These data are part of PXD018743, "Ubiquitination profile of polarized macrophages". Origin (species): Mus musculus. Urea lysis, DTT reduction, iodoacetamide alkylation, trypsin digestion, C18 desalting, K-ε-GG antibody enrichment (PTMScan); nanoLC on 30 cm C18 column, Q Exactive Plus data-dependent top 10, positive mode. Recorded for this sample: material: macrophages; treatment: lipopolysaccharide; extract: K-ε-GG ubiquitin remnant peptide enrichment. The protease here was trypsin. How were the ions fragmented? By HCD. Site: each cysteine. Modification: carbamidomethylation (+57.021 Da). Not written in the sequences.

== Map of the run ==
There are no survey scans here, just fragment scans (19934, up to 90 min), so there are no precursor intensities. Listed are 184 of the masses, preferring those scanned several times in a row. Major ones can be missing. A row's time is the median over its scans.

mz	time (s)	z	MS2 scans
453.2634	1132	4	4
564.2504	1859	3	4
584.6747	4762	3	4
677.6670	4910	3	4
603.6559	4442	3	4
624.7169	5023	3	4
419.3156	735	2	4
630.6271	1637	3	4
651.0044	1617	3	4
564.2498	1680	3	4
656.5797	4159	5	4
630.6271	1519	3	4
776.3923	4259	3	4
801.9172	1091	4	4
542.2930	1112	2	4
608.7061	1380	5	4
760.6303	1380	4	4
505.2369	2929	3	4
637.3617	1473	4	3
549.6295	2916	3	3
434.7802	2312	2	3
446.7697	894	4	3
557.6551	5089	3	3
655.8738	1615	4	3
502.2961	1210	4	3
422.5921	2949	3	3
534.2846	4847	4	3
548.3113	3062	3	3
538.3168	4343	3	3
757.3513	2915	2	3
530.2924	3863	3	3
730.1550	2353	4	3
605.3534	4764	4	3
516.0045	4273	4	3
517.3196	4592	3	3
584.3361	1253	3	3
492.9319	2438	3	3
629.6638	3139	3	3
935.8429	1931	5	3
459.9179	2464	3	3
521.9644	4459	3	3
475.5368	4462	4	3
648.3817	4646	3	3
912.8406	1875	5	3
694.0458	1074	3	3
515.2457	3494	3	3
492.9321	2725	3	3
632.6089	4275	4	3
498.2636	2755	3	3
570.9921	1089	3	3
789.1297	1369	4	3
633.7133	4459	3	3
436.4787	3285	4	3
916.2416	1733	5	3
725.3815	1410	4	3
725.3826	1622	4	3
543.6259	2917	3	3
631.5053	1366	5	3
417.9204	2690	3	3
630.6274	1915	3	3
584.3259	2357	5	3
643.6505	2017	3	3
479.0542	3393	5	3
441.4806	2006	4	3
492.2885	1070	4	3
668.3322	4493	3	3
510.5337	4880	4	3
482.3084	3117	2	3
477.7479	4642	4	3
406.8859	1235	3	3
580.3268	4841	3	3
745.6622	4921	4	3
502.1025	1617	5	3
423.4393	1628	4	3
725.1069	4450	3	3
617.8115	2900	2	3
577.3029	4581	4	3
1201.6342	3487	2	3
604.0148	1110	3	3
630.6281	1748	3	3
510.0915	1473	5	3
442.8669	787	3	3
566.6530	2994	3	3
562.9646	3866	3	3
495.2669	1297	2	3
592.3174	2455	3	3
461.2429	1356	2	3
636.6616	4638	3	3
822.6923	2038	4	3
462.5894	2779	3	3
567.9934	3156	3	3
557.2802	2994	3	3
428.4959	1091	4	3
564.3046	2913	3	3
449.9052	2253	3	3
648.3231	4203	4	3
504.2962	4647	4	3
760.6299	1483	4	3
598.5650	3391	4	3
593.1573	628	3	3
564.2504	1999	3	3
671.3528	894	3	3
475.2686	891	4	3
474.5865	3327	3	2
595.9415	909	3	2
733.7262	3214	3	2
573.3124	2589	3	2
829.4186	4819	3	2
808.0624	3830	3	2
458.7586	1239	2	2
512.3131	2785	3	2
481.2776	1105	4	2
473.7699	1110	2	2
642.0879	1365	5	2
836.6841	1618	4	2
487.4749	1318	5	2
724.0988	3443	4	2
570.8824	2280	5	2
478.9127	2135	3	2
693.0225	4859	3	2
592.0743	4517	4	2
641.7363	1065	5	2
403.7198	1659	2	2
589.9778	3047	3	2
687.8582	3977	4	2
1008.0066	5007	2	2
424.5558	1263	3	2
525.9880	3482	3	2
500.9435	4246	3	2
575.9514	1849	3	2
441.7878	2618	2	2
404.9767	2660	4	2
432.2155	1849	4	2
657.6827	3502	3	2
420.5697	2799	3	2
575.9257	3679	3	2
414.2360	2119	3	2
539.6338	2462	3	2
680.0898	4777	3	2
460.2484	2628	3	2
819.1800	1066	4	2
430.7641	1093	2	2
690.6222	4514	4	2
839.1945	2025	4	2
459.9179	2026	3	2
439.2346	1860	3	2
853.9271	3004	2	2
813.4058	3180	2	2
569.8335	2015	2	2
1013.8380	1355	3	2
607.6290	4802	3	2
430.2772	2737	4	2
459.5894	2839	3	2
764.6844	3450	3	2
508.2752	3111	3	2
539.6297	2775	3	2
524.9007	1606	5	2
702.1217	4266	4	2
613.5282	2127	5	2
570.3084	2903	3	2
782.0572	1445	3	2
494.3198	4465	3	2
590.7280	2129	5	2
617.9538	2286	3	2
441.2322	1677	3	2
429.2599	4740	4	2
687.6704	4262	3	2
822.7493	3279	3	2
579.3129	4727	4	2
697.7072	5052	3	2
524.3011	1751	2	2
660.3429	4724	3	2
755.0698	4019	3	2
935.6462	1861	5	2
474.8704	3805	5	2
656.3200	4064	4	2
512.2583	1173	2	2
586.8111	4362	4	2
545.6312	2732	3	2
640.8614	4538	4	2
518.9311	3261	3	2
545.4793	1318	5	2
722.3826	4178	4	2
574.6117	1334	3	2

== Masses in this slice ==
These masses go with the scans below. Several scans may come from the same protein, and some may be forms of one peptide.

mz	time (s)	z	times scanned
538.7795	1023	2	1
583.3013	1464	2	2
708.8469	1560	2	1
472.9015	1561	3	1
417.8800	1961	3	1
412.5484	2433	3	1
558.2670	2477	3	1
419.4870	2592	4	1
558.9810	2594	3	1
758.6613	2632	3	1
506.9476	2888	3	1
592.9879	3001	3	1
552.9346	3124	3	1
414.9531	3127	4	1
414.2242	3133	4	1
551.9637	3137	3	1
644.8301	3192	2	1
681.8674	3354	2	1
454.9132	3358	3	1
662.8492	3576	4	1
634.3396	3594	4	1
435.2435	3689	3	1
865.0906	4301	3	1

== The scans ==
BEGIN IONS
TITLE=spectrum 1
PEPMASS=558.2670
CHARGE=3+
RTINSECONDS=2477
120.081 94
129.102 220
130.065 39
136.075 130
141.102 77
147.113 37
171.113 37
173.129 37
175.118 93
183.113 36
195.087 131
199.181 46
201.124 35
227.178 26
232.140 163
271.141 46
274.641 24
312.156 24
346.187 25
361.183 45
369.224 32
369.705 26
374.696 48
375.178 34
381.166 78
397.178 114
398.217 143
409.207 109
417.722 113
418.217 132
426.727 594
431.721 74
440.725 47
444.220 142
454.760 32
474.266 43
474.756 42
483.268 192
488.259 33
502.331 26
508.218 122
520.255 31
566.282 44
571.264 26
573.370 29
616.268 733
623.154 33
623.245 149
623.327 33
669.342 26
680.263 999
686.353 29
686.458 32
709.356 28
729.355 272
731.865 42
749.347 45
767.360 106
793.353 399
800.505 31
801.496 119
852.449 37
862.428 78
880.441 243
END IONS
What each peak is:
- y1, 175.118
- y2, 232.140
- y3, 361.183
- y4, 508.218
- y5, 623.245
- y6, 680.263
- y7, 793.353
- y7 2+, 397.178
- b2, 195.087
- b3, 381.166
- b4 2+, 312.156
- b6, 767.360
- b7, 880.441
- b7 2+, 440.725
- y4-CH4SO, 444.220
- y6-CH4SO, 616.268
- y7-CH4SO, 729.355
- b6-H2O, 749.347
- b6-H2O 2+, 375.178
- b7-H2O, 862.428
- b7-H2O 2+, 431.721
- b8-H2O 2+, 488.259
- a7, 852.449
- int(LG), 171.113
- int(SL-CO), 173.129
- int(SL-H2O), 183.113
- int(SL), 201.124
Possible peptides: {"HGWK[GG]GSLLGDM[Oxidation]EGR": "99%"}

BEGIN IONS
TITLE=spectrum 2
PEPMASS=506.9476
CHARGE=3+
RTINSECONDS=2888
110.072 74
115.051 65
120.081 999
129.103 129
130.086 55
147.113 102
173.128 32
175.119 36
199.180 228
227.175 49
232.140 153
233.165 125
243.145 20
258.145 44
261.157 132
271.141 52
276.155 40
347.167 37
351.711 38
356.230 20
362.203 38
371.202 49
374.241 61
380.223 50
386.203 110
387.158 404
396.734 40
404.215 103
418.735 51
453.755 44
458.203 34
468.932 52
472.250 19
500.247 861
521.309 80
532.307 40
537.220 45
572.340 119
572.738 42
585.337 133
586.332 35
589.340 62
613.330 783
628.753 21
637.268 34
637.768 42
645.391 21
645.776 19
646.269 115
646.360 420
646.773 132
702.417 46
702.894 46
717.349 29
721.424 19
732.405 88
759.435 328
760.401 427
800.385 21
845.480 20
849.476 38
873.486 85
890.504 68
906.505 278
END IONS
What each peak is:
- y1, 147.113
- y2, 276.155
- y3, 404.215
- y4, 646.360
- y5, 759.435
- y5 2+, 380.223
- y6, 906.505
- y6 2+, 453.755
- b3, 387.158
- b4, 500.247
- b5, 613.330
- b6, 760.401
- b7, 873.486
- y1-H2O, 129.103
- y1-NH3, 130.086
- y2-H2O, 258.145
- y3-H2O, 386.203
- a4, 472.250
- a5, 585.337
- a6, 732.405
- int(LL-CO), 199.180
- int(LL), 227.175
- int(LK[GG]), 356.230
- int(K[GG]Q), 371.202
- imm. F, 120.081
Possible peptides: {"RDDLLFLK[GG]QEK": "99%"}

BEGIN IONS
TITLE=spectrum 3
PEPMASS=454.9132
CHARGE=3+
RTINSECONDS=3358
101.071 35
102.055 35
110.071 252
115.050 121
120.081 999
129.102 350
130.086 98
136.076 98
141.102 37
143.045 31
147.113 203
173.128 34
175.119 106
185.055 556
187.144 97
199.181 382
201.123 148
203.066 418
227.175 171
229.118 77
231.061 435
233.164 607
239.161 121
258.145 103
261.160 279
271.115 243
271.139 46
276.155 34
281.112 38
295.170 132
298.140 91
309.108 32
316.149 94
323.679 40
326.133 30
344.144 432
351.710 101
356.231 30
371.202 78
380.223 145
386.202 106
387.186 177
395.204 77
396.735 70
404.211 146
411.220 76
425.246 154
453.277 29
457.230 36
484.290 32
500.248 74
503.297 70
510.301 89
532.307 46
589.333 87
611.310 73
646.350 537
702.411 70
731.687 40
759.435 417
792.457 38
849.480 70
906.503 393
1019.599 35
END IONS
Compared with scan 2, this peptide measures about 156.10 Da lighter. The peaks in common include scan 2's y1, y2, y3, y4, y5, y5 2+ and y6. Shifted by that mass: that scan's b3 to 231.061 (b2 here), b4 to 344.144 (b3 here), b5 to 457.230 (b4 here).
What each peak is:
- y1, 147.113
- y2, 276.155
- y3, 404.211
- y4, 646.350
- y4 2+, 323.679
- y5, 759.435
- y5 2+, 380.223
- y6, 906.503
- y7 2+, 510.301
- b2, 231.061
- b3, 344.144
- b4, 457.230
- y1-H2O, 129.102
- y1-NH3, 130.086
- y2-H2O, 258.145
- y3-H2O, 386.202
- y3-NH3, 387.186
- b3-H2O, 326.133
- a2, 203.066
- a3, 316.149
- int(LL-CO), 199.181
- int(DL-CO), 201.123
- int(LL), 227.175
- int(DL), 229.118
- int(LF-CO), 233.164
- int(LF), 261.160
- int(LK[GG]), 356.231
- int(K[GG]Q), 371.202
- int(LK[GG]Q), 484.290
- int(K[GG]QE), 500.248
- int(FLK[GG]), 503.297
- imm. Q, 101.071
- imm. E, 102.055
- imm. F, 120.081
Possible peptides: {"DDLLFLK[GG]QEK": "99%"}

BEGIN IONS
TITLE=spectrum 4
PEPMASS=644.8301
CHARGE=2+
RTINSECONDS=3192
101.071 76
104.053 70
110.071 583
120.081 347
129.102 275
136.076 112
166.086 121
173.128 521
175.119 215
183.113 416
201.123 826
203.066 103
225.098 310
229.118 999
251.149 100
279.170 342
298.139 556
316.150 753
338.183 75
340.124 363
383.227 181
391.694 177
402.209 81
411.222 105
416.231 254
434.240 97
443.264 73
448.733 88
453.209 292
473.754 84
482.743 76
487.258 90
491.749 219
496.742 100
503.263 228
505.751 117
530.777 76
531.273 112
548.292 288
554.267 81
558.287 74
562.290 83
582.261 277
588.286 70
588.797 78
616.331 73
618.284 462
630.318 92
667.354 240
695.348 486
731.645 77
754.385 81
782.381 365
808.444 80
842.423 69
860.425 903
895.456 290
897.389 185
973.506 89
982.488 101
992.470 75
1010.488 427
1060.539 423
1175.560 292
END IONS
What each peak is:
- y1, 166.086
- y2, 279.170
- y3, 416.231
- y4, 503.263
- y5, 618.284
- y6, 860.425
- y7, 973.506
- y7 2+, 487.258
- y8, 1060.539
- y8 2+, 530.777
- y9, 1175.560
- y9 2+, 588.286
- b2, 229.118
- b3, 316.150
- b8, 1010.488
- b8 2+, 505.751
- b9 2+, 562.290
- b3-H2O, 298.139
- b4-H2O, 411.222
- b8-H2O, 992.470
- b8-H2O 2+, 496.742
- a2, 201.123
- a8, 982.488
- int(DS), 203.066
- int(SH), 225.098
- int(HI), 251.149
- int(SHI), 338.183
- int(DSH), 340.124
- int(SLK[GG]), 443.264
- int(DSHI), 453.209
- int(DSLK[GG]), 558.287
- int(K[GG]DSH), 582.261
- imm. H, 110.071
- imm. F, 120.081
Possible peptides: {"LDSLK[GG]DSHIF": "99%"}

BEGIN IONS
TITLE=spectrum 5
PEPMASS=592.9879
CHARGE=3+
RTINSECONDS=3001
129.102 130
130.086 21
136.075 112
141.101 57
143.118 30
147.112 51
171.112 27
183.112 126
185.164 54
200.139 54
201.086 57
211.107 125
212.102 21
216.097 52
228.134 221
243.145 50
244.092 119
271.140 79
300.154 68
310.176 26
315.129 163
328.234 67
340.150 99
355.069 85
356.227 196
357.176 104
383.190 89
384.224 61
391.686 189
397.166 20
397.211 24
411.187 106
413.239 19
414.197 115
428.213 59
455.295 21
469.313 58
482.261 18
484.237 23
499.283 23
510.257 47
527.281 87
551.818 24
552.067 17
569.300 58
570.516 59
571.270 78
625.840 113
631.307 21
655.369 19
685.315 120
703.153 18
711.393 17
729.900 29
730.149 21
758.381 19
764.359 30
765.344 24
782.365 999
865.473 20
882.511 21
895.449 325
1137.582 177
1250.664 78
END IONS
What each peak is:
- y1, 147.112
- y2, 310.176
- y3, 397.211
- y4, 484.237
- y5, 571.270
- y6, 685.315
- y7, 782.365
- y7 2+, 391.686
- y8, 895.449
- y9, 1137.582
- y9 2+, 569.300
- y10, 1250.664
- y10 2+, 625.840
- b2, 228.134
- b3, 357.176
- b4, 428.213
- b5, 527.281
- y1-H2O, 129.102
- y1-NH3, 130.086
- y7-H2O, 764.359
- y7-NH3, 765.344
- b2-NH3, 211.107
- b3-NH3, 340.150
- b4-NH3, 411.187
- b5-NH3, 510.257
- b7-NH3, 865.473
- a2, 200.139
- a5, 499.283
- int(AV-CO), 143.118
- int(AV), 171.112
- int(EA), 201.086
- int(PN), 212.102
- int(NE-CO), 216.097
- int(NE), 244.092
- int(EAV), 300.154
- int(NEA), 315.129
- int(IK[GG]-CO), 328.234
- int(IK[GG]), 356.227
- int(EAVI), 413.239
- int(NEAV), 414.197
- int(VIK[GG]), 455.295
- int(IK[GG]L), 469.313
- imm. Y, 136.075
Possible peptides: {"LNEAVIK[GG]LPNSSSYK": "99%"}

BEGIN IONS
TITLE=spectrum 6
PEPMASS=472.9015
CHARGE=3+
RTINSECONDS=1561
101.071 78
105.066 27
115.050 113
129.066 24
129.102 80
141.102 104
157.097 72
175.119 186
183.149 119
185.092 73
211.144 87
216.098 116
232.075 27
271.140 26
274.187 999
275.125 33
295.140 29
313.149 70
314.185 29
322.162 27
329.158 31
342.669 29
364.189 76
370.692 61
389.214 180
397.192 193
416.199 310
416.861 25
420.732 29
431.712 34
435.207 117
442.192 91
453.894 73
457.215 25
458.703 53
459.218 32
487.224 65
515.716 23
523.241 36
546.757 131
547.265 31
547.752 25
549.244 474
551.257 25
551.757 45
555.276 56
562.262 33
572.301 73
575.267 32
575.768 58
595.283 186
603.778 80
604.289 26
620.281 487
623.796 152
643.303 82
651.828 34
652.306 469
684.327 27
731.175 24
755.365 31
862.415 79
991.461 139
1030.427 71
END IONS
What each peak is:
- y1, 175.119
- y2, 274.187
- y3, 389.214
- y4, 549.244
- y4 2+, 275.125
- y5, 620.281
- y6, 862.415
- y6 2+, 431.712
- y7, 991.461
- y9 2+, 603.778
- y10 2+, 652.306
- y10 3+, 435.207
- b2, 211.144
- b5, 555.276
- y7-H2O 2+, 487.224
- y8-H2O 2+, 551.257
- y10-H2O 2+, 643.303
- a2, 183.149
- int(PS-CO), 157.097
- int(PS), 185.092
- int(SQ), 216.098
- int(AC), 232.075
- int(PSQ-H2O), 295.140
- int(PSQ), 313.149
- int(PSQE), 442.192
- int(PSQEK[GG]), 684.327
- int(PSQEK[GG]A), 755.365
- imm. Q, 101.071
Possible peptides: {"LPSQEK[GG]ACDVR": "99%"}

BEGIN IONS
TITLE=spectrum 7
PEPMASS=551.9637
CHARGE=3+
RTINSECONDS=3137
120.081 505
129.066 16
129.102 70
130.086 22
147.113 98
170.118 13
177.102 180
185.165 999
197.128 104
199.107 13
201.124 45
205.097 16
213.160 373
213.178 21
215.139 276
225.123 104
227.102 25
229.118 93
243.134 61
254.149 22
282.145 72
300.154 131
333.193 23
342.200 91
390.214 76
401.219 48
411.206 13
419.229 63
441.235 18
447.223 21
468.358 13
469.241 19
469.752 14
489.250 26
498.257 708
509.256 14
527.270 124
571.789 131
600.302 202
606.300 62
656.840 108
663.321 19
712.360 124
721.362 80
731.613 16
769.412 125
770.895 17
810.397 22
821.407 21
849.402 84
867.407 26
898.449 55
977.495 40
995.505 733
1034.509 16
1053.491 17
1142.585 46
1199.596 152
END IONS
What each peak is:
- y1, 147.113
- y2, 333.193
- y3, 390.214
- y4, 527.270
- y5, 769.412
- y6, 898.449
- y7, 995.505
- y7 2+, 498.257
- y8, 1142.585
- y8 2+, 571.789
- y9, 1199.596
- y9 2+, 600.302
- y10 2+, 656.840
- y11 2+, 721.362
- y12 2+, 770.895
- b2, 213.160
- b3, 342.200
- y1-H2O, 129.102
- y1-NH3, 130.086
- y7-H2O, 977.495
- y7-H2O 2+, 489.250
- y11-H2O 2+, 712.360
- a2, 185.165
- int(GF-CO), 177.102
- int(PE-CO), 199.107
- int(VE-CO), 201.124
- int(GF), 205.097
- int(EI-CO), 215.139
- int(EI-H2O), 225.123
- int(PE), 227.102
- int(VE), 229.118
- int(EI), 243.134
- int(EIG-H2O), 282.145
- int(EIG), 300.154
- int(EIGF), 447.223
- int(PEK[GG]), 469.241
- int(PEK[GG]H), 606.300
- int(PEK[GG]HG), 663.321
- int(PEK[GG]HGW), 849.402
- imm. F, 120.081
Possible peptides: {"LVEIGFPEK[GG]HGWK": "99%"}

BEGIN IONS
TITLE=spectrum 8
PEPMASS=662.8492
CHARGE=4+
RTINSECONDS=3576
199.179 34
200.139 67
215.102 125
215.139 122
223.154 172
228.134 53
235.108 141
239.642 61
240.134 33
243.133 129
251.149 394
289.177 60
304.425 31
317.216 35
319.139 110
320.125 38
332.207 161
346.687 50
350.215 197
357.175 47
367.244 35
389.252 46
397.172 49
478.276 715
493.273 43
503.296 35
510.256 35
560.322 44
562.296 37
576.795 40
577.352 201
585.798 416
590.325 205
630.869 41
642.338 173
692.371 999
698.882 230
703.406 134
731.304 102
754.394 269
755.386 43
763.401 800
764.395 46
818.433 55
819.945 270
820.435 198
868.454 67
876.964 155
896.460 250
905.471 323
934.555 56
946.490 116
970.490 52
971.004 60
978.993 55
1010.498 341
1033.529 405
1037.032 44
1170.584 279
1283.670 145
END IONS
What each peak is:
- y2, 389.252
- y3, 503.296
- y4, 590.325
- y5, 703.406
- y6, 818.433
- y7, 946.490
- y8, 1033.529
- y9, 1170.584
- y9 2+, 585.798
- y10, 1283.670
- y10 2+, 642.338
- y11 2+, 698.882
- y12 2+, 763.401
- y13 2+, 819.945
- y14 2+, 876.964
- y15 2+, 905.471
- y16 2+, 978.993
- b2, 251.149
- b3, 350.215
- b4, 478.276
- b4 2+, 239.642
- b5, 577.352
- b5 2+, 289.177
- b6, 692.371
- b6 2+, 346.687
- b8, 896.460
- b9, 1010.498
- b10 2+, 562.296
- y9-H2O 2+, 576.795
- y12-H2O 2+, 754.394
- y14-NH3 2+, 868.454
- y16-NH3 2+, 970.490
- b3-H2O, 332.207
- b5-NH3, 560.322
- a2, 223.154
- int(VQ-CO), 200.139
- int(VD), 215.102
- int(IE-CO), 215.139
- int(VQ), 228.134
- int(IE), 243.133
- int(FGN), 319.139
- int(DFG), 320.125
- int(NIE), 357.175
- int(EIIH), 493.273
Possible peptides: {"HLVQVDFGNIEIIHSQDLSNK[GG]K": "98%"}

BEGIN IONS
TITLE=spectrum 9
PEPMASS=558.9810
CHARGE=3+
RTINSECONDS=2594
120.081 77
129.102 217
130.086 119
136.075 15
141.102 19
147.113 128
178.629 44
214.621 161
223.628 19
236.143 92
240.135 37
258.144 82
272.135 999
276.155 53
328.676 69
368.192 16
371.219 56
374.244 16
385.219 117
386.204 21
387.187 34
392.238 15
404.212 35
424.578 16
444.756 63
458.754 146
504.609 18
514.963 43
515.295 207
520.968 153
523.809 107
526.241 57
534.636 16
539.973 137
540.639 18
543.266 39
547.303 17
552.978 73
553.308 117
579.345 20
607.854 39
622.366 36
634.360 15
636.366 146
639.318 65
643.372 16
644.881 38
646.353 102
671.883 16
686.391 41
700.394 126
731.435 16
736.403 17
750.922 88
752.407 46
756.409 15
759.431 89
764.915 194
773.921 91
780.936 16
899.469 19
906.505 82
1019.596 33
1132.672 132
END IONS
Relative to scan 2, this peptide measures about 156.10 Da heavier. The peaks in common include scan 2's y1, y2, y3, y4, y5 and y6. Moved by the same mass: that scan's b3 to 543.266 (b4 here).
What each peak is:
- y1, 147.113
- y2, 276.155
- y3, 404.212
- y4, 646.353
- y5, 759.431
- y6, 906.505
- y7, 1019.596
- y8, 1132.672
- b3 2+, 214.621
- b4, 543.266
- b4 2+, 272.135
- b5 2+, 328.676
- b6 2+, 385.219
- b7 2+, 458.754
- b8 2+, 515.295
- b9 2+, 636.366
- b10 2+, 700.394
- b11 2+, 764.915
- y1-H2O, 129.102
- y1-NH3, 130.086
- y2-H2O, 258.144
- y3-H2O, 386.204
- y3-NH3, 387.187
- y5-H2O 2+, 371.219
- y6-H2O 2+, 444.756
- b4-NH3, 526.241
- b5-NH3, 639.318
- b6-NH3, 752.407
- b7-NH3, 899.469
- b11-NH3 2+, 756.409
- p-H2O 3+, 552.978
- p-NH3 3+, 553.308
- int(LLF), 374.244
- imm. F, 120.081
Possible peptides: {"RRDDLLFLK[GG]QEK": "99%"}

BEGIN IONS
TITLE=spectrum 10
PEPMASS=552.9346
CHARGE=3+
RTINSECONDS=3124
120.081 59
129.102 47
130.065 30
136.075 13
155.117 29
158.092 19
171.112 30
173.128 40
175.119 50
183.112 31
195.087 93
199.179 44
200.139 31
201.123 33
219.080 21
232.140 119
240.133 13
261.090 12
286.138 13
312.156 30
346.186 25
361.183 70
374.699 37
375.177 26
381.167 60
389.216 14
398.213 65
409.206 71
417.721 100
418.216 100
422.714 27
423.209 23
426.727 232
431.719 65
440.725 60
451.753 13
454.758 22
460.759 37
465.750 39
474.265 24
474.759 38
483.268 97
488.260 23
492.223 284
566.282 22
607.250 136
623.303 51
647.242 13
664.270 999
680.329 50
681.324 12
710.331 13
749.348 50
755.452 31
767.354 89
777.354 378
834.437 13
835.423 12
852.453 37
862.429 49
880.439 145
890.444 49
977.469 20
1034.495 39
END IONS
Relative to scan 1, the neutral mass is about 16.00 Da lighter. The peaks in common include that scan's b3, b4 2+, b6, b7, b7 2+, y1, y2 and y3. Shifted by that mass: that scan's y4 to 492.223, y5 to 607.250, y6 to 664.270, y7 to 777.354.
What each peak is:
- y1, 175.119
- y2, 232.140
- y3, 361.183
- y4, 492.223
- y5, 607.250
- y6, 664.270
- y7, 777.354
- y8, 890.444
- y9, 977.469
- y10, 1034.495
- b2, 195.087
- b3, 381.167
- b4, 623.303
- b4 2+, 312.156
- b5, 680.329
- b6, 767.354
- b7, 880.439
- b7 2+, 440.725
- y1-NH3, 158.092
- y6-NH3, 647.242
- b6-H2O, 749.348
- b6-H2O 2+, 375.177
- b7-H2O, 862.429
- b7-H2O 2+, 431.719
- b8-H2O 2+, 488.260
- int(LG), 171.112
- int(SL-CO), 173.128
- int(SL-H2O), 183.112
- int(SL), 201.123
- int(ME), 261.090
- int(LGD), 286.138
Possible peptides: {"HGWK[GG]GSLLGDMEGR": "99%"}

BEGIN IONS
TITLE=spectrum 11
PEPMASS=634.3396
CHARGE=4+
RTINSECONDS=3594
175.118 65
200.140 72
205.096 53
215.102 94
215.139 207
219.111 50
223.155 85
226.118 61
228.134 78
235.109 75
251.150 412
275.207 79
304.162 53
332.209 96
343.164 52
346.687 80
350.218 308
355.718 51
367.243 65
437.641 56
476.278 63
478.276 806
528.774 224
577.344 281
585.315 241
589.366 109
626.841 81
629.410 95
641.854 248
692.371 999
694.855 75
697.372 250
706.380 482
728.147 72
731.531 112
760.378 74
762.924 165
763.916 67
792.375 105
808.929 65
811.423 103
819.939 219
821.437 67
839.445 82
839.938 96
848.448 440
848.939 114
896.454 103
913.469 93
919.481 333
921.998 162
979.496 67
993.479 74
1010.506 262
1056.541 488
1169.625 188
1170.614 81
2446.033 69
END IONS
Compared with scan 8, the neutral mass is about 114.04 Da lighter. Recurring here: that scan's b2, b3, b4, b5, b6, b6 2+, b8 and b9. Moved by the same mass: scan 8's y2 to 275.207, y4 to 476.278, y5 to 589.366, y8 to 919.481, y9 to 1056.541.
What each peak is:
- y2, 275.207
- y4, 476.278
- y5, 589.366
- y8, 919.481
- y9, 1056.541
- y9 2+, 528.774
- y10, 1169.625
- y10 2+, 585.315
- y11 2+, 641.854
- y12 2+, 706.380
- y13 2+, 762.924
- y14 2+, 819.939
- y15 2+, 848.448
- y16 2+, 921.998
- y17 2+, 979.496
- b2, 251.150
- b3, 350.218
- b4, 478.276
- b5, 577.344
- b6, 692.371
- b6 2+, 346.687
- b7, 839.445
- b8, 896.454
- b9, 1010.506
- y12-H2O 2+, 697.372
- y14-NH3 2+, 811.423
- y15-NH3 2+, 839.938
- y16-NH3 2+, 913.469
- b3-H2O, 332.209
- b7-H2O, 821.437
- b9-NH3, 993.479
- a2, 223.155
- int(VQ-CO), 200.140
- int(FG), 205.096
- int(VD), 215.102
- int(VQ), 228.134
Possible peptides: {"HLVQVDFGNIEIIHSQDLSNKK": "99%"}

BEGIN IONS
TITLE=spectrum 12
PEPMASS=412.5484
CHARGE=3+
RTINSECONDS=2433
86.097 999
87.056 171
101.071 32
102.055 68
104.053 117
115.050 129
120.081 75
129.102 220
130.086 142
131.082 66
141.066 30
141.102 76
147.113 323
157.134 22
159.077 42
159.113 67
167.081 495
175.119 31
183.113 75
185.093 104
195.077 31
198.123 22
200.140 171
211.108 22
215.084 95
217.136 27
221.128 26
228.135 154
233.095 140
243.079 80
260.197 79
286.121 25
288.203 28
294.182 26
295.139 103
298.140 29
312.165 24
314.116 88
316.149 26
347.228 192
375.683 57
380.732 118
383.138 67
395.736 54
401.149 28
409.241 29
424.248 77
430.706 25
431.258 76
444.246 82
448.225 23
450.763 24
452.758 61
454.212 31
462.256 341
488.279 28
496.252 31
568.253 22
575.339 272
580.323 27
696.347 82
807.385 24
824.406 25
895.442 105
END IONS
What each peak is:
- y1, 147.113
- y2, 260.197
- y3, 347.228
- y4, 462.256
- y5, 575.339
- y6 2+, 409.241
- y7 2+, 452.758
- y8 2+, 488.279
- y1-H2O, 129.102
- y1-NH3, 130.086
- y4-H2O, 444.246
- b2-H2O, 243.079
- b3-H2O, 314.116
- b4-H2O, 401.149
- a1, 102.055
- a2, 233.095
- int(AS-CO), 131.082
- int(AS-H2O), 141.066
- int(AS), 159.077
- int(LDS-H2O), 298.140
- int(LDS), 316.149
- imm. L/I, 86.097
- imm. M, 104.053
Possible peptides: {"EMASK[GG]LDSLK": "99%"}

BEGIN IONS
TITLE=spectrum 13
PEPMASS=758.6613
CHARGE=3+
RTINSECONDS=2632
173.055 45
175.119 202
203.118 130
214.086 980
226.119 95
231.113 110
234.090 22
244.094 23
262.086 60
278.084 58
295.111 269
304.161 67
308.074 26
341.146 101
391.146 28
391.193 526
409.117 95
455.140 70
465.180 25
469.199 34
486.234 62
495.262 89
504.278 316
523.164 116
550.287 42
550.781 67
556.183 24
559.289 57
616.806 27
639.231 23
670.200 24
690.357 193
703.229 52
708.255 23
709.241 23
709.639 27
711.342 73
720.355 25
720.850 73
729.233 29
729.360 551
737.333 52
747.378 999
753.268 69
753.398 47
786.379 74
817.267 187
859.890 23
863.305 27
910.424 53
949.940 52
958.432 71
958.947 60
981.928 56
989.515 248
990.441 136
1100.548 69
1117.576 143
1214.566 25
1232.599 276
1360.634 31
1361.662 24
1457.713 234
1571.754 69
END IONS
What each peak is:
- y1, 175.119
- y2, 304.161
- y3, 391.193
- y4, 504.278
- y5, 690.357
- y6, 747.378
- y7, 989.515
- y7 2+, 495.262
- y8, 1117.576
- y8 2+, 559.289
- y9, 1232.599
- y9 2+, 616.806
- y11, 1457.713
- y11 2+, 729.360
- y12, 1571.754
- y12 2+, 786.379
- y14 2+, 910.424
- y15 2+, 990.441
- y16 3+, 709.639
- b2, 295.111
- b3, 455.140
- b4, 556.183
- b5, 703.229
- b6, 817.267
- y8-NH3, 1100.548
- y8-H2O 2+, 550.287
- y8-NH3 2+, 550.781
- y11-H2O 2+, 720.355
- y11-NH3 2+, 720.850
- y15-CH4SO 2+, 958.432
- y15-NH3 2+, 981.928
- b2-CH4SO, 231.113
- b6-CH4SO, 753.268
- p-CH4SO 3+, 737.333
- int(PQ), 226.119
- int(CT-CO), 234.090
- int(QD), 244.094
- int(CT), 262.086
- int(M[Oxidation]C), 308.074
- int(PQD), 341.146
- int(CTM[Oxidation]N), 523.164
- int(PQDQK[GG]), 711.342
Possible peptides: {"FM[Oxidation]CTM[Oxidation]NPQDQK[GG]GWISER": "99%"}

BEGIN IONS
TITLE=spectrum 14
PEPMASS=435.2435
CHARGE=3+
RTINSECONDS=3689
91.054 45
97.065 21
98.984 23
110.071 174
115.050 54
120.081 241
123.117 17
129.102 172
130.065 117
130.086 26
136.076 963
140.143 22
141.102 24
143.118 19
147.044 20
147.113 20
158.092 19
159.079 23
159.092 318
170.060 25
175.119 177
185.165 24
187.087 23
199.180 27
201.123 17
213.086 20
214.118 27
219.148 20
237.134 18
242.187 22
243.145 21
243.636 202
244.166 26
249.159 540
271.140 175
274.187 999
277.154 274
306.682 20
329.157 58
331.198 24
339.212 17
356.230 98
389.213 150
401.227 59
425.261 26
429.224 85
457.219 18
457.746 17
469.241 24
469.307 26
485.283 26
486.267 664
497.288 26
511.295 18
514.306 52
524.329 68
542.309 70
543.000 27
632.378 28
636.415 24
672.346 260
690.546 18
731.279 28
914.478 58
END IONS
What each peak is:
- y1, 175.119
- y2, 274.187
- y3, 389.213
- y4, 486.267
- y4 2+, 243.636
- y5, 672.346
- y6, 914.478
- y6 2+, 457.746
- b2, 277.154
- b4, 632.378
- y1-NH3, 158.092
- y4-NH3, 469.241
- a2, 249.159
- int(PD), 213.086
- int(LK[GG]), 356.230
- int(K[GG]W-CO), 401.227
- int(K[GG]W), 429.224
- int(LK[GG]W), 542.309
- imm. Y, 136.076
- imm. W, 159.092
Possible peptides: {"YLLK[GG]WPDVR": "99%"}

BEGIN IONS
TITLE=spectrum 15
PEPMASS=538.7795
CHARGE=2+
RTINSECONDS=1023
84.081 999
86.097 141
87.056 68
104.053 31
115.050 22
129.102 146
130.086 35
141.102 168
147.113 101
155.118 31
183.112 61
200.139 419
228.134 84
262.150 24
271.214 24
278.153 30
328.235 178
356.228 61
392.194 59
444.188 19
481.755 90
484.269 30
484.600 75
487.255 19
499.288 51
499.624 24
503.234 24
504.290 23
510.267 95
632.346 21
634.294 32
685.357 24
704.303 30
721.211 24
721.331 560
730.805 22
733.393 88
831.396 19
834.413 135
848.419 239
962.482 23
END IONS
What each peak is:
- y1, 147.113
- y2, 278.153
- y3, 392.194
- y5, 634.294
- y6, 721.331
- y7, 834.413
- b2, 356.228
- b5, 685.357
- y1-H2O, 129.102
- y1-NH3, 130.086
- y4-NH3, 503.234
- y6-NH3, 704.303
- a2, 328.235
- imm. K-NH3, 84.081
- imm. L/I, 86.097
- imm. N, 87.056
- imm. M, 104.053
Possible peptides: {"K[GG]ISNQNMK": "99%"}

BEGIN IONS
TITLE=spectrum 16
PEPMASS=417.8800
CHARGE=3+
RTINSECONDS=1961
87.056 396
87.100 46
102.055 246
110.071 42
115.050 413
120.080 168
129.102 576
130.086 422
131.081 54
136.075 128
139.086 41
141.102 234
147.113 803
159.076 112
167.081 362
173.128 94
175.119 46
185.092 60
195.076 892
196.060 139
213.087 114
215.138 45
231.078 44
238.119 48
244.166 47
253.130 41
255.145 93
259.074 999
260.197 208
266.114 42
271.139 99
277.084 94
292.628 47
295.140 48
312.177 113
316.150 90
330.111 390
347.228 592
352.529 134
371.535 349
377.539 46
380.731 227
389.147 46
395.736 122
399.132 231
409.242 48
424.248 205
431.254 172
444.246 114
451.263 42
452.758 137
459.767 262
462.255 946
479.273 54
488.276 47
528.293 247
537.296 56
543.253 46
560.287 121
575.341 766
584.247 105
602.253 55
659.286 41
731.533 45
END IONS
Relative to scan 12, this peptide measures about 15.99 Da heavier. Recurring here: that scan's y1, y2, y3, y4, y5, y6 2+, y7 2+ and y8 2+.
What each peak is:
- y1, 147.113
- y2, 260.197
- y3, 347.228
- y4, 462.255
- y5, 575.341
- y6 2+, 409.242
- y7 2+, 452.758
- y8 2+, 488.276
- b2, 277.084
- y1-H2O, 129.102
- y1-NH3, 130.086
- y4-H2O, 444.246
- y8-H2O 2+, 479.273
- b2-CH4SO, 213.087
- b2-H2O, 259.074
- b3-H2O, 330.111
- b5-H2O, 659.286
- a1, 102.055
- int(AS-CO), 131.081
- int(AS), 159.076
- int(LDS), 316.150
Possible peptides: {"EM[Oxidation]ASK[GG]LDSLK": "99%"}

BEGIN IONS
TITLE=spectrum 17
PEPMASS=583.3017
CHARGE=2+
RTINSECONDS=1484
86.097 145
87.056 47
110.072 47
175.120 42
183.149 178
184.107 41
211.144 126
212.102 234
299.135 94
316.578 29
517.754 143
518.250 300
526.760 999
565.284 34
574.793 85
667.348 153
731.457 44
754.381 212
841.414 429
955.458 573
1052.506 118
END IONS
What each peak is:
- y1, 175.120
- y4, 667.348
- y5, 754.381
- y6, 841.414
- y7, 955.458
- y8, 1052.506
- y8 2+, 526.760
- b2, 211.144
- y8-H2O 2+, 517.754
- y8-NH3 2+, 518.250
- a2, 183.149
- p-NH3 2+, 574.793
- int(PN-CO), 184.107
- int(PN), 212.102
- int(PNS), 299.135
- imm. L/I, 86.097
- imm. N, 87.056
Possible peptides: {"LPNSSSYK[GG]R": "99%"}

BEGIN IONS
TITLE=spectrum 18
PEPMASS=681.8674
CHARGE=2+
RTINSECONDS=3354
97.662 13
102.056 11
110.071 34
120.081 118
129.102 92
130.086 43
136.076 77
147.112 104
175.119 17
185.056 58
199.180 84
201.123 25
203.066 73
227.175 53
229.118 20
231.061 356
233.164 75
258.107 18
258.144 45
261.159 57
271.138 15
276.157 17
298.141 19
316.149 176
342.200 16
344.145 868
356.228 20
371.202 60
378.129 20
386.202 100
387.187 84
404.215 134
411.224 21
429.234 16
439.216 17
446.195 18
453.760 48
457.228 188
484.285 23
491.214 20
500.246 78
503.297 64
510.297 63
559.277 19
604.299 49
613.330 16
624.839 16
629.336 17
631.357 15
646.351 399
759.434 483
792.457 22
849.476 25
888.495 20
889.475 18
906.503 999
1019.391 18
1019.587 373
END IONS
Same neutral mass as scan 3, in a different charge state and at about the same time. Shared peaks include scan 3's b4, y1, y2, y3, y4, y5, y6 and y7 2+.
What each peak is:
- y1, 147.112
- y2, 276.157
- y3, 404.215
- y4, 646.351
- y5, 759.434
- y6, 906.503
- y6 2+, 453.760
- y7, 1019.587
- y7 2+, 510.297
- b2, 231.061
- b3, 344.145
- b4, 457.228
- b5, 604.299
- y1-H2O, 129.102
- y1-NH3, 130.086
- y2-H2O, 258.144
- y3-H2O, 386.202
- y3-NH3, 387.187
- y6-H2O, 888.495
- y6-NH3, 889.475
- b4-H2O, 439.216
- a2, 203.066
- a3, 316.149
- a4, 429.234
- int(LL-CO), 199.180
- int(DL-CO), 201.123
- int(LL), 227.175
- int(DL), 229.118
- int(LF-CO), 233.164
- int(QE), 258.107
- int(LF), 261.159
- int(DLL), 342.200
- int(LK[GG]), 356.228
- int(K[GG]Q), 371.202
- int(LK[GG]Q), 484.285
- int(K[GG]QE), 500.246
- int(FLK[GG]), 503.297
- int(LK[GG]QE), 613.330
- int(FLK[GG]Q), 631.357
- imm. E, 102.056
- imm. F, 120.081
Possible peptides: {"DDLLFLK[GG]QEK": "99%"}

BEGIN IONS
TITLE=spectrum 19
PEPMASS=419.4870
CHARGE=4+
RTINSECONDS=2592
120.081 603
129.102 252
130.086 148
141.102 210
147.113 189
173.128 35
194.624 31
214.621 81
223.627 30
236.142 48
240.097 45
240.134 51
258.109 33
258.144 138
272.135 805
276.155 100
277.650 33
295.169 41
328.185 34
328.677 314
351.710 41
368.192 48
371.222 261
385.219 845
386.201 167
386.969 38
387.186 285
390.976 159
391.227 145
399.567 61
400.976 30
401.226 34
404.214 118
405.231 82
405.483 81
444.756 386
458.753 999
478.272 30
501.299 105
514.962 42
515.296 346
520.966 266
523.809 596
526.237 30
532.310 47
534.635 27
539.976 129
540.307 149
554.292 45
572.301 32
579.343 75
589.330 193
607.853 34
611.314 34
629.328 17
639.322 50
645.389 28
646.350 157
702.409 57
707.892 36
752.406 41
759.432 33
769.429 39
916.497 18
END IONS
Same neutral mass as scan 9, in a different charge state and at about the same time. Recurring here: scan 9's b6 2+, b7 2+, b8 2+, y1, y2, y3, y4 and y5.
What each peak is:
- y1, 147.113
- y2, 276.155
- y3, 404.214
- y4, 646.350
- y5, 759.432
- b3 2+, 214.621
- b4 2+, 272.135
- b5 2+, 328.677
- b6, 769.429
- b6 2+, 385.219
- b7, 916.497
- b7 2+, 458.753
- b8 2+, 515.296
- y1-H2O, 129.102
- y1-NH3, 130.086
- y2-H2O, 258.144
- y3-H2O, 386.201
- y3-NH3, 387.186
- y4-NH3, 629.328
- b4-NH3, 526.237
- b5-NH3, 639.322
- b6-NH3, 752.406
- int(QE-H2O), 240.097
- int(QE), 258.109
- imm. F, 120.081
Possible peptides: {"RRDDLLFLK[GG]QEK": "99%"}

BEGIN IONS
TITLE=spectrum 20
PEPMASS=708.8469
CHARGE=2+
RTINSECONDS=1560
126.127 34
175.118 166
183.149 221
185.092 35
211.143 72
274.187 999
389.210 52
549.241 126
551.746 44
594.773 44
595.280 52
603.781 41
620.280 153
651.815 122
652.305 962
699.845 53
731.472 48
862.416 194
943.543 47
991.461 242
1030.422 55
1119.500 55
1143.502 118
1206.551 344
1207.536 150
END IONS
The same neutral mass as scan 6, in a different charge state and at about the same time. Shared peaks include that scan's y2, y3, y4, y5, y6, y7, y9 2+ and y10 2+.
What each peak is:
- y1, 175.118
- y2, 274.187
- y3, 389.210
- y4, 549.241
- y5, 620.280
- y6, 862.416
- y7, 991.461
- y9, 1206.551
- y9 2+, 603.781
- y10 2+, 652.305
- b2, 211.143
- b9, 1143.502
- y8-NH3 2+, 551.746
- y9-H2O 2+, 594.773
- a2, 183.149
- p-H2O 2+, 699.845
- int(PS), 185.092
- y9-H2O 2+ iso1, 595.280
Possible peptides: {"LPSQEK[GG]ACDVR": "99%"}

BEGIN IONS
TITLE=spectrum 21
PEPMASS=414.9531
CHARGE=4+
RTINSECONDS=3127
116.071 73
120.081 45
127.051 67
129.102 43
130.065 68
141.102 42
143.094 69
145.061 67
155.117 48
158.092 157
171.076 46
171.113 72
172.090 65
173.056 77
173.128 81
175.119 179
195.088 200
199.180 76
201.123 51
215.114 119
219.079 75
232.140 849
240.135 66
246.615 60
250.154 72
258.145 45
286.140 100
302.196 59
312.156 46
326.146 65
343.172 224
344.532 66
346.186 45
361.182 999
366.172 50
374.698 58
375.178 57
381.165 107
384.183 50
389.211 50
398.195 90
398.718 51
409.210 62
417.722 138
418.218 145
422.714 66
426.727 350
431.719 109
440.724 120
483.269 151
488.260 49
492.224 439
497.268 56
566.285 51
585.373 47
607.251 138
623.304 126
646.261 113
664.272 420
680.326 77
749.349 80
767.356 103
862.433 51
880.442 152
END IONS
The same neutral mass as scan 10, in a different charge state and at about the same time. Recurring here: that scan's b7, b7 2+, y1, y2, y3, y4, y5 and y6.
What each peak is:
- y1, 175.119
- y2, 232.140
- y3, 361.182
- y4, 492.224
- y4 2+, 246.615
- y5, 607.251
- y6, 664.272
- b2, 195.088
- b3, 381.165
- b4, 623.304
- b4 2+, 312.156
- b5, 680.326
- b6, 767.356
- b6 2+, 384.183
- b7, 880.442
- b7 2+, 440.724
- b8 2+, 497.268
- y1-NH3, 158.092
- y2-NH3, 215.114
- y3-H2O, 343.172
- y3-H2O 2+, 172.090
- y6-H2O, 646.261
- b6-H2O, 749.349
- b6-H2O 2+, 375.178
- b7-H2O, 862.433
- b7-H2O 2+, 431.719
- b8-H2O 2+, 488.260
- int(GS-H2O), 127.051
- int(GS), 145.061
- int(LG), 171.113
- int(GD), 173.056
- int(SL-CO), 173.128
- int(SL), 201.123
- int(GSL-H2O), 240.135
- int(GSL), 258.145
- int(LGD), 286.140
Possible peptides: {"HGWK[GG]GSLLGDMEGR": "99%"}

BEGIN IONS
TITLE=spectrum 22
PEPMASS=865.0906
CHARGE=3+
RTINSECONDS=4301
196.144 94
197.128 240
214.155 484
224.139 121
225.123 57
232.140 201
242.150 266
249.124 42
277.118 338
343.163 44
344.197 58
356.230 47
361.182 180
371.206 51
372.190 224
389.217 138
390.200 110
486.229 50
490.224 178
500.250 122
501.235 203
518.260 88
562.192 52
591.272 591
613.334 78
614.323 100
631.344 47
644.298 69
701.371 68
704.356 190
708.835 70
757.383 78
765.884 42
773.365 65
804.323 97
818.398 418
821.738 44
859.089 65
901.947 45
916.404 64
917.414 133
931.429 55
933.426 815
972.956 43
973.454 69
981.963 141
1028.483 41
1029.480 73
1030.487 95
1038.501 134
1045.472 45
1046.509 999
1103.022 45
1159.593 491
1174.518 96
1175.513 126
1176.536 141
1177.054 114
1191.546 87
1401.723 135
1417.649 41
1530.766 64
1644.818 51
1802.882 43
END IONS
What each peak is:
- y2, 232.140
- y3, 361.182
- y4, 490.224
- y5, 591.272
- y6, 704.356
- y7, 818.398
- y8, 933.426
- y9, 1046.509
- y10, 1159.593
- y11, 1401.723
- y11 2+, 701.371
- y12, 1530.766
- y12 2+, 765.884
- y13, 1644.818
- y15, 1802.882
- y15 2+, 901.947
- y16 2+, 981.963
- y17 2+, 1038.501
- y18 2+, 1103.022
- b2, 242.150
- b3, 389.217
- b4, 518.260
- b5, 631.344
- y8-NH3, 916.404
- y9-NH3, 1029.480
- y12-NH3 2+, 757.383
- y16-H2O 2+, 972.956
- y16-NH3 2+, 973.454
- b2-H2O, 224.139
- b2-NH3, 225.123
- b3-H2O, 371.206
- b3-NH3, 372.190
- b4-H2O, 500.250
- b4-NH3, 501.235
- b5-H2O, 613.334
- b5-NH3, 614.323
- b6-H2O, 773.365
- b8-H2O, 931.429
- b9-H2O, 1045.472
- b10-H2O, 1174.518
- b11-NH3, 1417.649
- b11-H2O 2+, 708.835
- a2, 214.155
- p-H2O 3+, 859.089
- int(FE-CO), 249.124
- int(FE), 277.118
- int(IDN), 343.163
- int(K[GG]I), 356.230
- int(LFE), 390.200
- int(NEK[GG]), 486.229
- b10-H2O iso1, 1175.513
Possible peptides: {"QLFELCGTNEK[GG]IIDNITEEGR": "99%"}

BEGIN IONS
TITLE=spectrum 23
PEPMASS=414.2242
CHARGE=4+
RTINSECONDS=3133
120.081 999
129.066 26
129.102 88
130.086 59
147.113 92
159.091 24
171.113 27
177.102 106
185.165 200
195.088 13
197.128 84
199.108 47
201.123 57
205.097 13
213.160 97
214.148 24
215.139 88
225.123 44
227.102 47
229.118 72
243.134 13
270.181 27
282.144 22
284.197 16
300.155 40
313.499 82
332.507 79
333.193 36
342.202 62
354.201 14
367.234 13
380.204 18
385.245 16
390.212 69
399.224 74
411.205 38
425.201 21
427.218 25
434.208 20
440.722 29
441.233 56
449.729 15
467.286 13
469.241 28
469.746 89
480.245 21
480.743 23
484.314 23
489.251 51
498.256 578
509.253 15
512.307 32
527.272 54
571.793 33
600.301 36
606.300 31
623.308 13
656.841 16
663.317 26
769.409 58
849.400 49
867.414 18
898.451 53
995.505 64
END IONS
Same neutral mass as scan 7, at another charge and at about the same time. Shared peaks include scan 7's y4, y5, y6, y7, y7 2+, y8 2+, y9 2+ and y10 2+.
What each peak is:
- y1, 147.113
- y2, 333.193
- y3, 390.212
- y4, 527.272
- y5, 769.409
- y6, 898.451
- y6 2+, 449.729
- y6 3+, 300.155
- y7, 995.505
- y7 2+, 498.256
- y7 3+, 332.507
- y8 2+, 571.793
- y9 2+, 600.301
- y10 2+, 656.841
- b2, 213.160
- b3, 342.202
- b5, 512.307
- b11 3+, 441.233
- y1-H2O, 129.102
- y1-NH3, 130.086
- y6-H2O 2+, 440.722
- y7-H2O 2+, 489.251
- a2, 185.165
- a5, 484.314
- int(IG), 171.113
- int(GF-CO), 177.102
- int(HG), 195.088
- int(PE-CO), 199.108
- int(VE-CO), 201.123
- int(GF), 205.097
- int(EI-CO), 215.139
- int(EI-H2O), 225.123
- int(PE), 227.102
- int(VE), 229.118
- int(EI), 243.134
- int(K[GG]H), 380.204
- int(VEIG), 399.224
- int(PEK[GG]), 469.241
- int(PEK[GG]H), 606.300
- int(K[GG]HGW), 623.308
- int(PEK[GG]HG), 663.317
- int(PEK[GG]HGW), 849.400
- imm. F, 120.081
- imm. W, 159.091
Possible peptides: {"LVEIGFPEK[GG]HGWK": "99%"}

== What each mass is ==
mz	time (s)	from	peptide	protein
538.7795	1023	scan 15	K[GG]ISNQNMK	Rnf213
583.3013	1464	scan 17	LPNSSSYK[GG]R	Rnf213
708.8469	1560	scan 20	LPSQEK[GG]ACDVR	Rnf213
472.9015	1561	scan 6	LPSQEK[GG]ACDVR	Rnf213
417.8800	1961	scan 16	EM[Oxidation]ASK[GG]LDSLK	Rnf213
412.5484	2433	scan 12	EMASK[GG]LDSLK	Rnf213
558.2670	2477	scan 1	HGWK[GG]GSLLGDM[Oxidation]EGR	Rnf213
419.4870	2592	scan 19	RRDDLLFLK[GG]QEK	Rnf213
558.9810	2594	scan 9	RRDDLLFLK[GG]QEK	Rnf213
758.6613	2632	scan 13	FM[Oxidation]CTM[Oxidation]NPQDQK[GG]GWISER	Rnf213
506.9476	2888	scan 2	RDDLLFLK[GG]QEK	Rnf213
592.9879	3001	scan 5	LNEAVIK[GG]LPNSSSYK	Rnf213
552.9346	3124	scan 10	HGWK[GG]GSLLGDMEGR	Rnf213
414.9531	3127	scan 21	HGWK[GG]GSLLGDMEGR	Rnf213
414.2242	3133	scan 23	LVEIGFPEK[GG]HGWK	Rnf213
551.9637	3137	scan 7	LVEIGFPEK[GG]HGWK	Rnf213
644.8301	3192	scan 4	LDSLK[GG]DSHIF	Rnf213
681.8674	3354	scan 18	DDLLFLK[GG]QEK	Rnf213
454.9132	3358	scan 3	DDLLFLK[GG]QEK	Rnf213
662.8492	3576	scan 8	HLVQVDFGNIEIIHSQDLSNK[GG]K	Rnf213
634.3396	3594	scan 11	HLVQVDFGNIEIIHSQDLSNKK	Rnf213
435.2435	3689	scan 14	YLLK[GG]WPDVR	Rnf213
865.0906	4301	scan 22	QLFELCGTNEK[GG]IIDNITEEGR	Rnf213

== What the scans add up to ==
- Scans 1, 2, 3, 4, 5, 6, 7, 8, 9, 10, 11, 12, 13, 14, 15, 16, 17, 18, 19, 20, 21, 22 and 23: 15 peptides of E3 ubiquitin-protein ligase RNF213 (Rnf213, E9Q555). These scans cover residues 777-784, 915-937, 1027-1056, 1104-1114, 1120-1131, 1146-1183, 1195-1209 and 1286-1302 of its 5148 residues.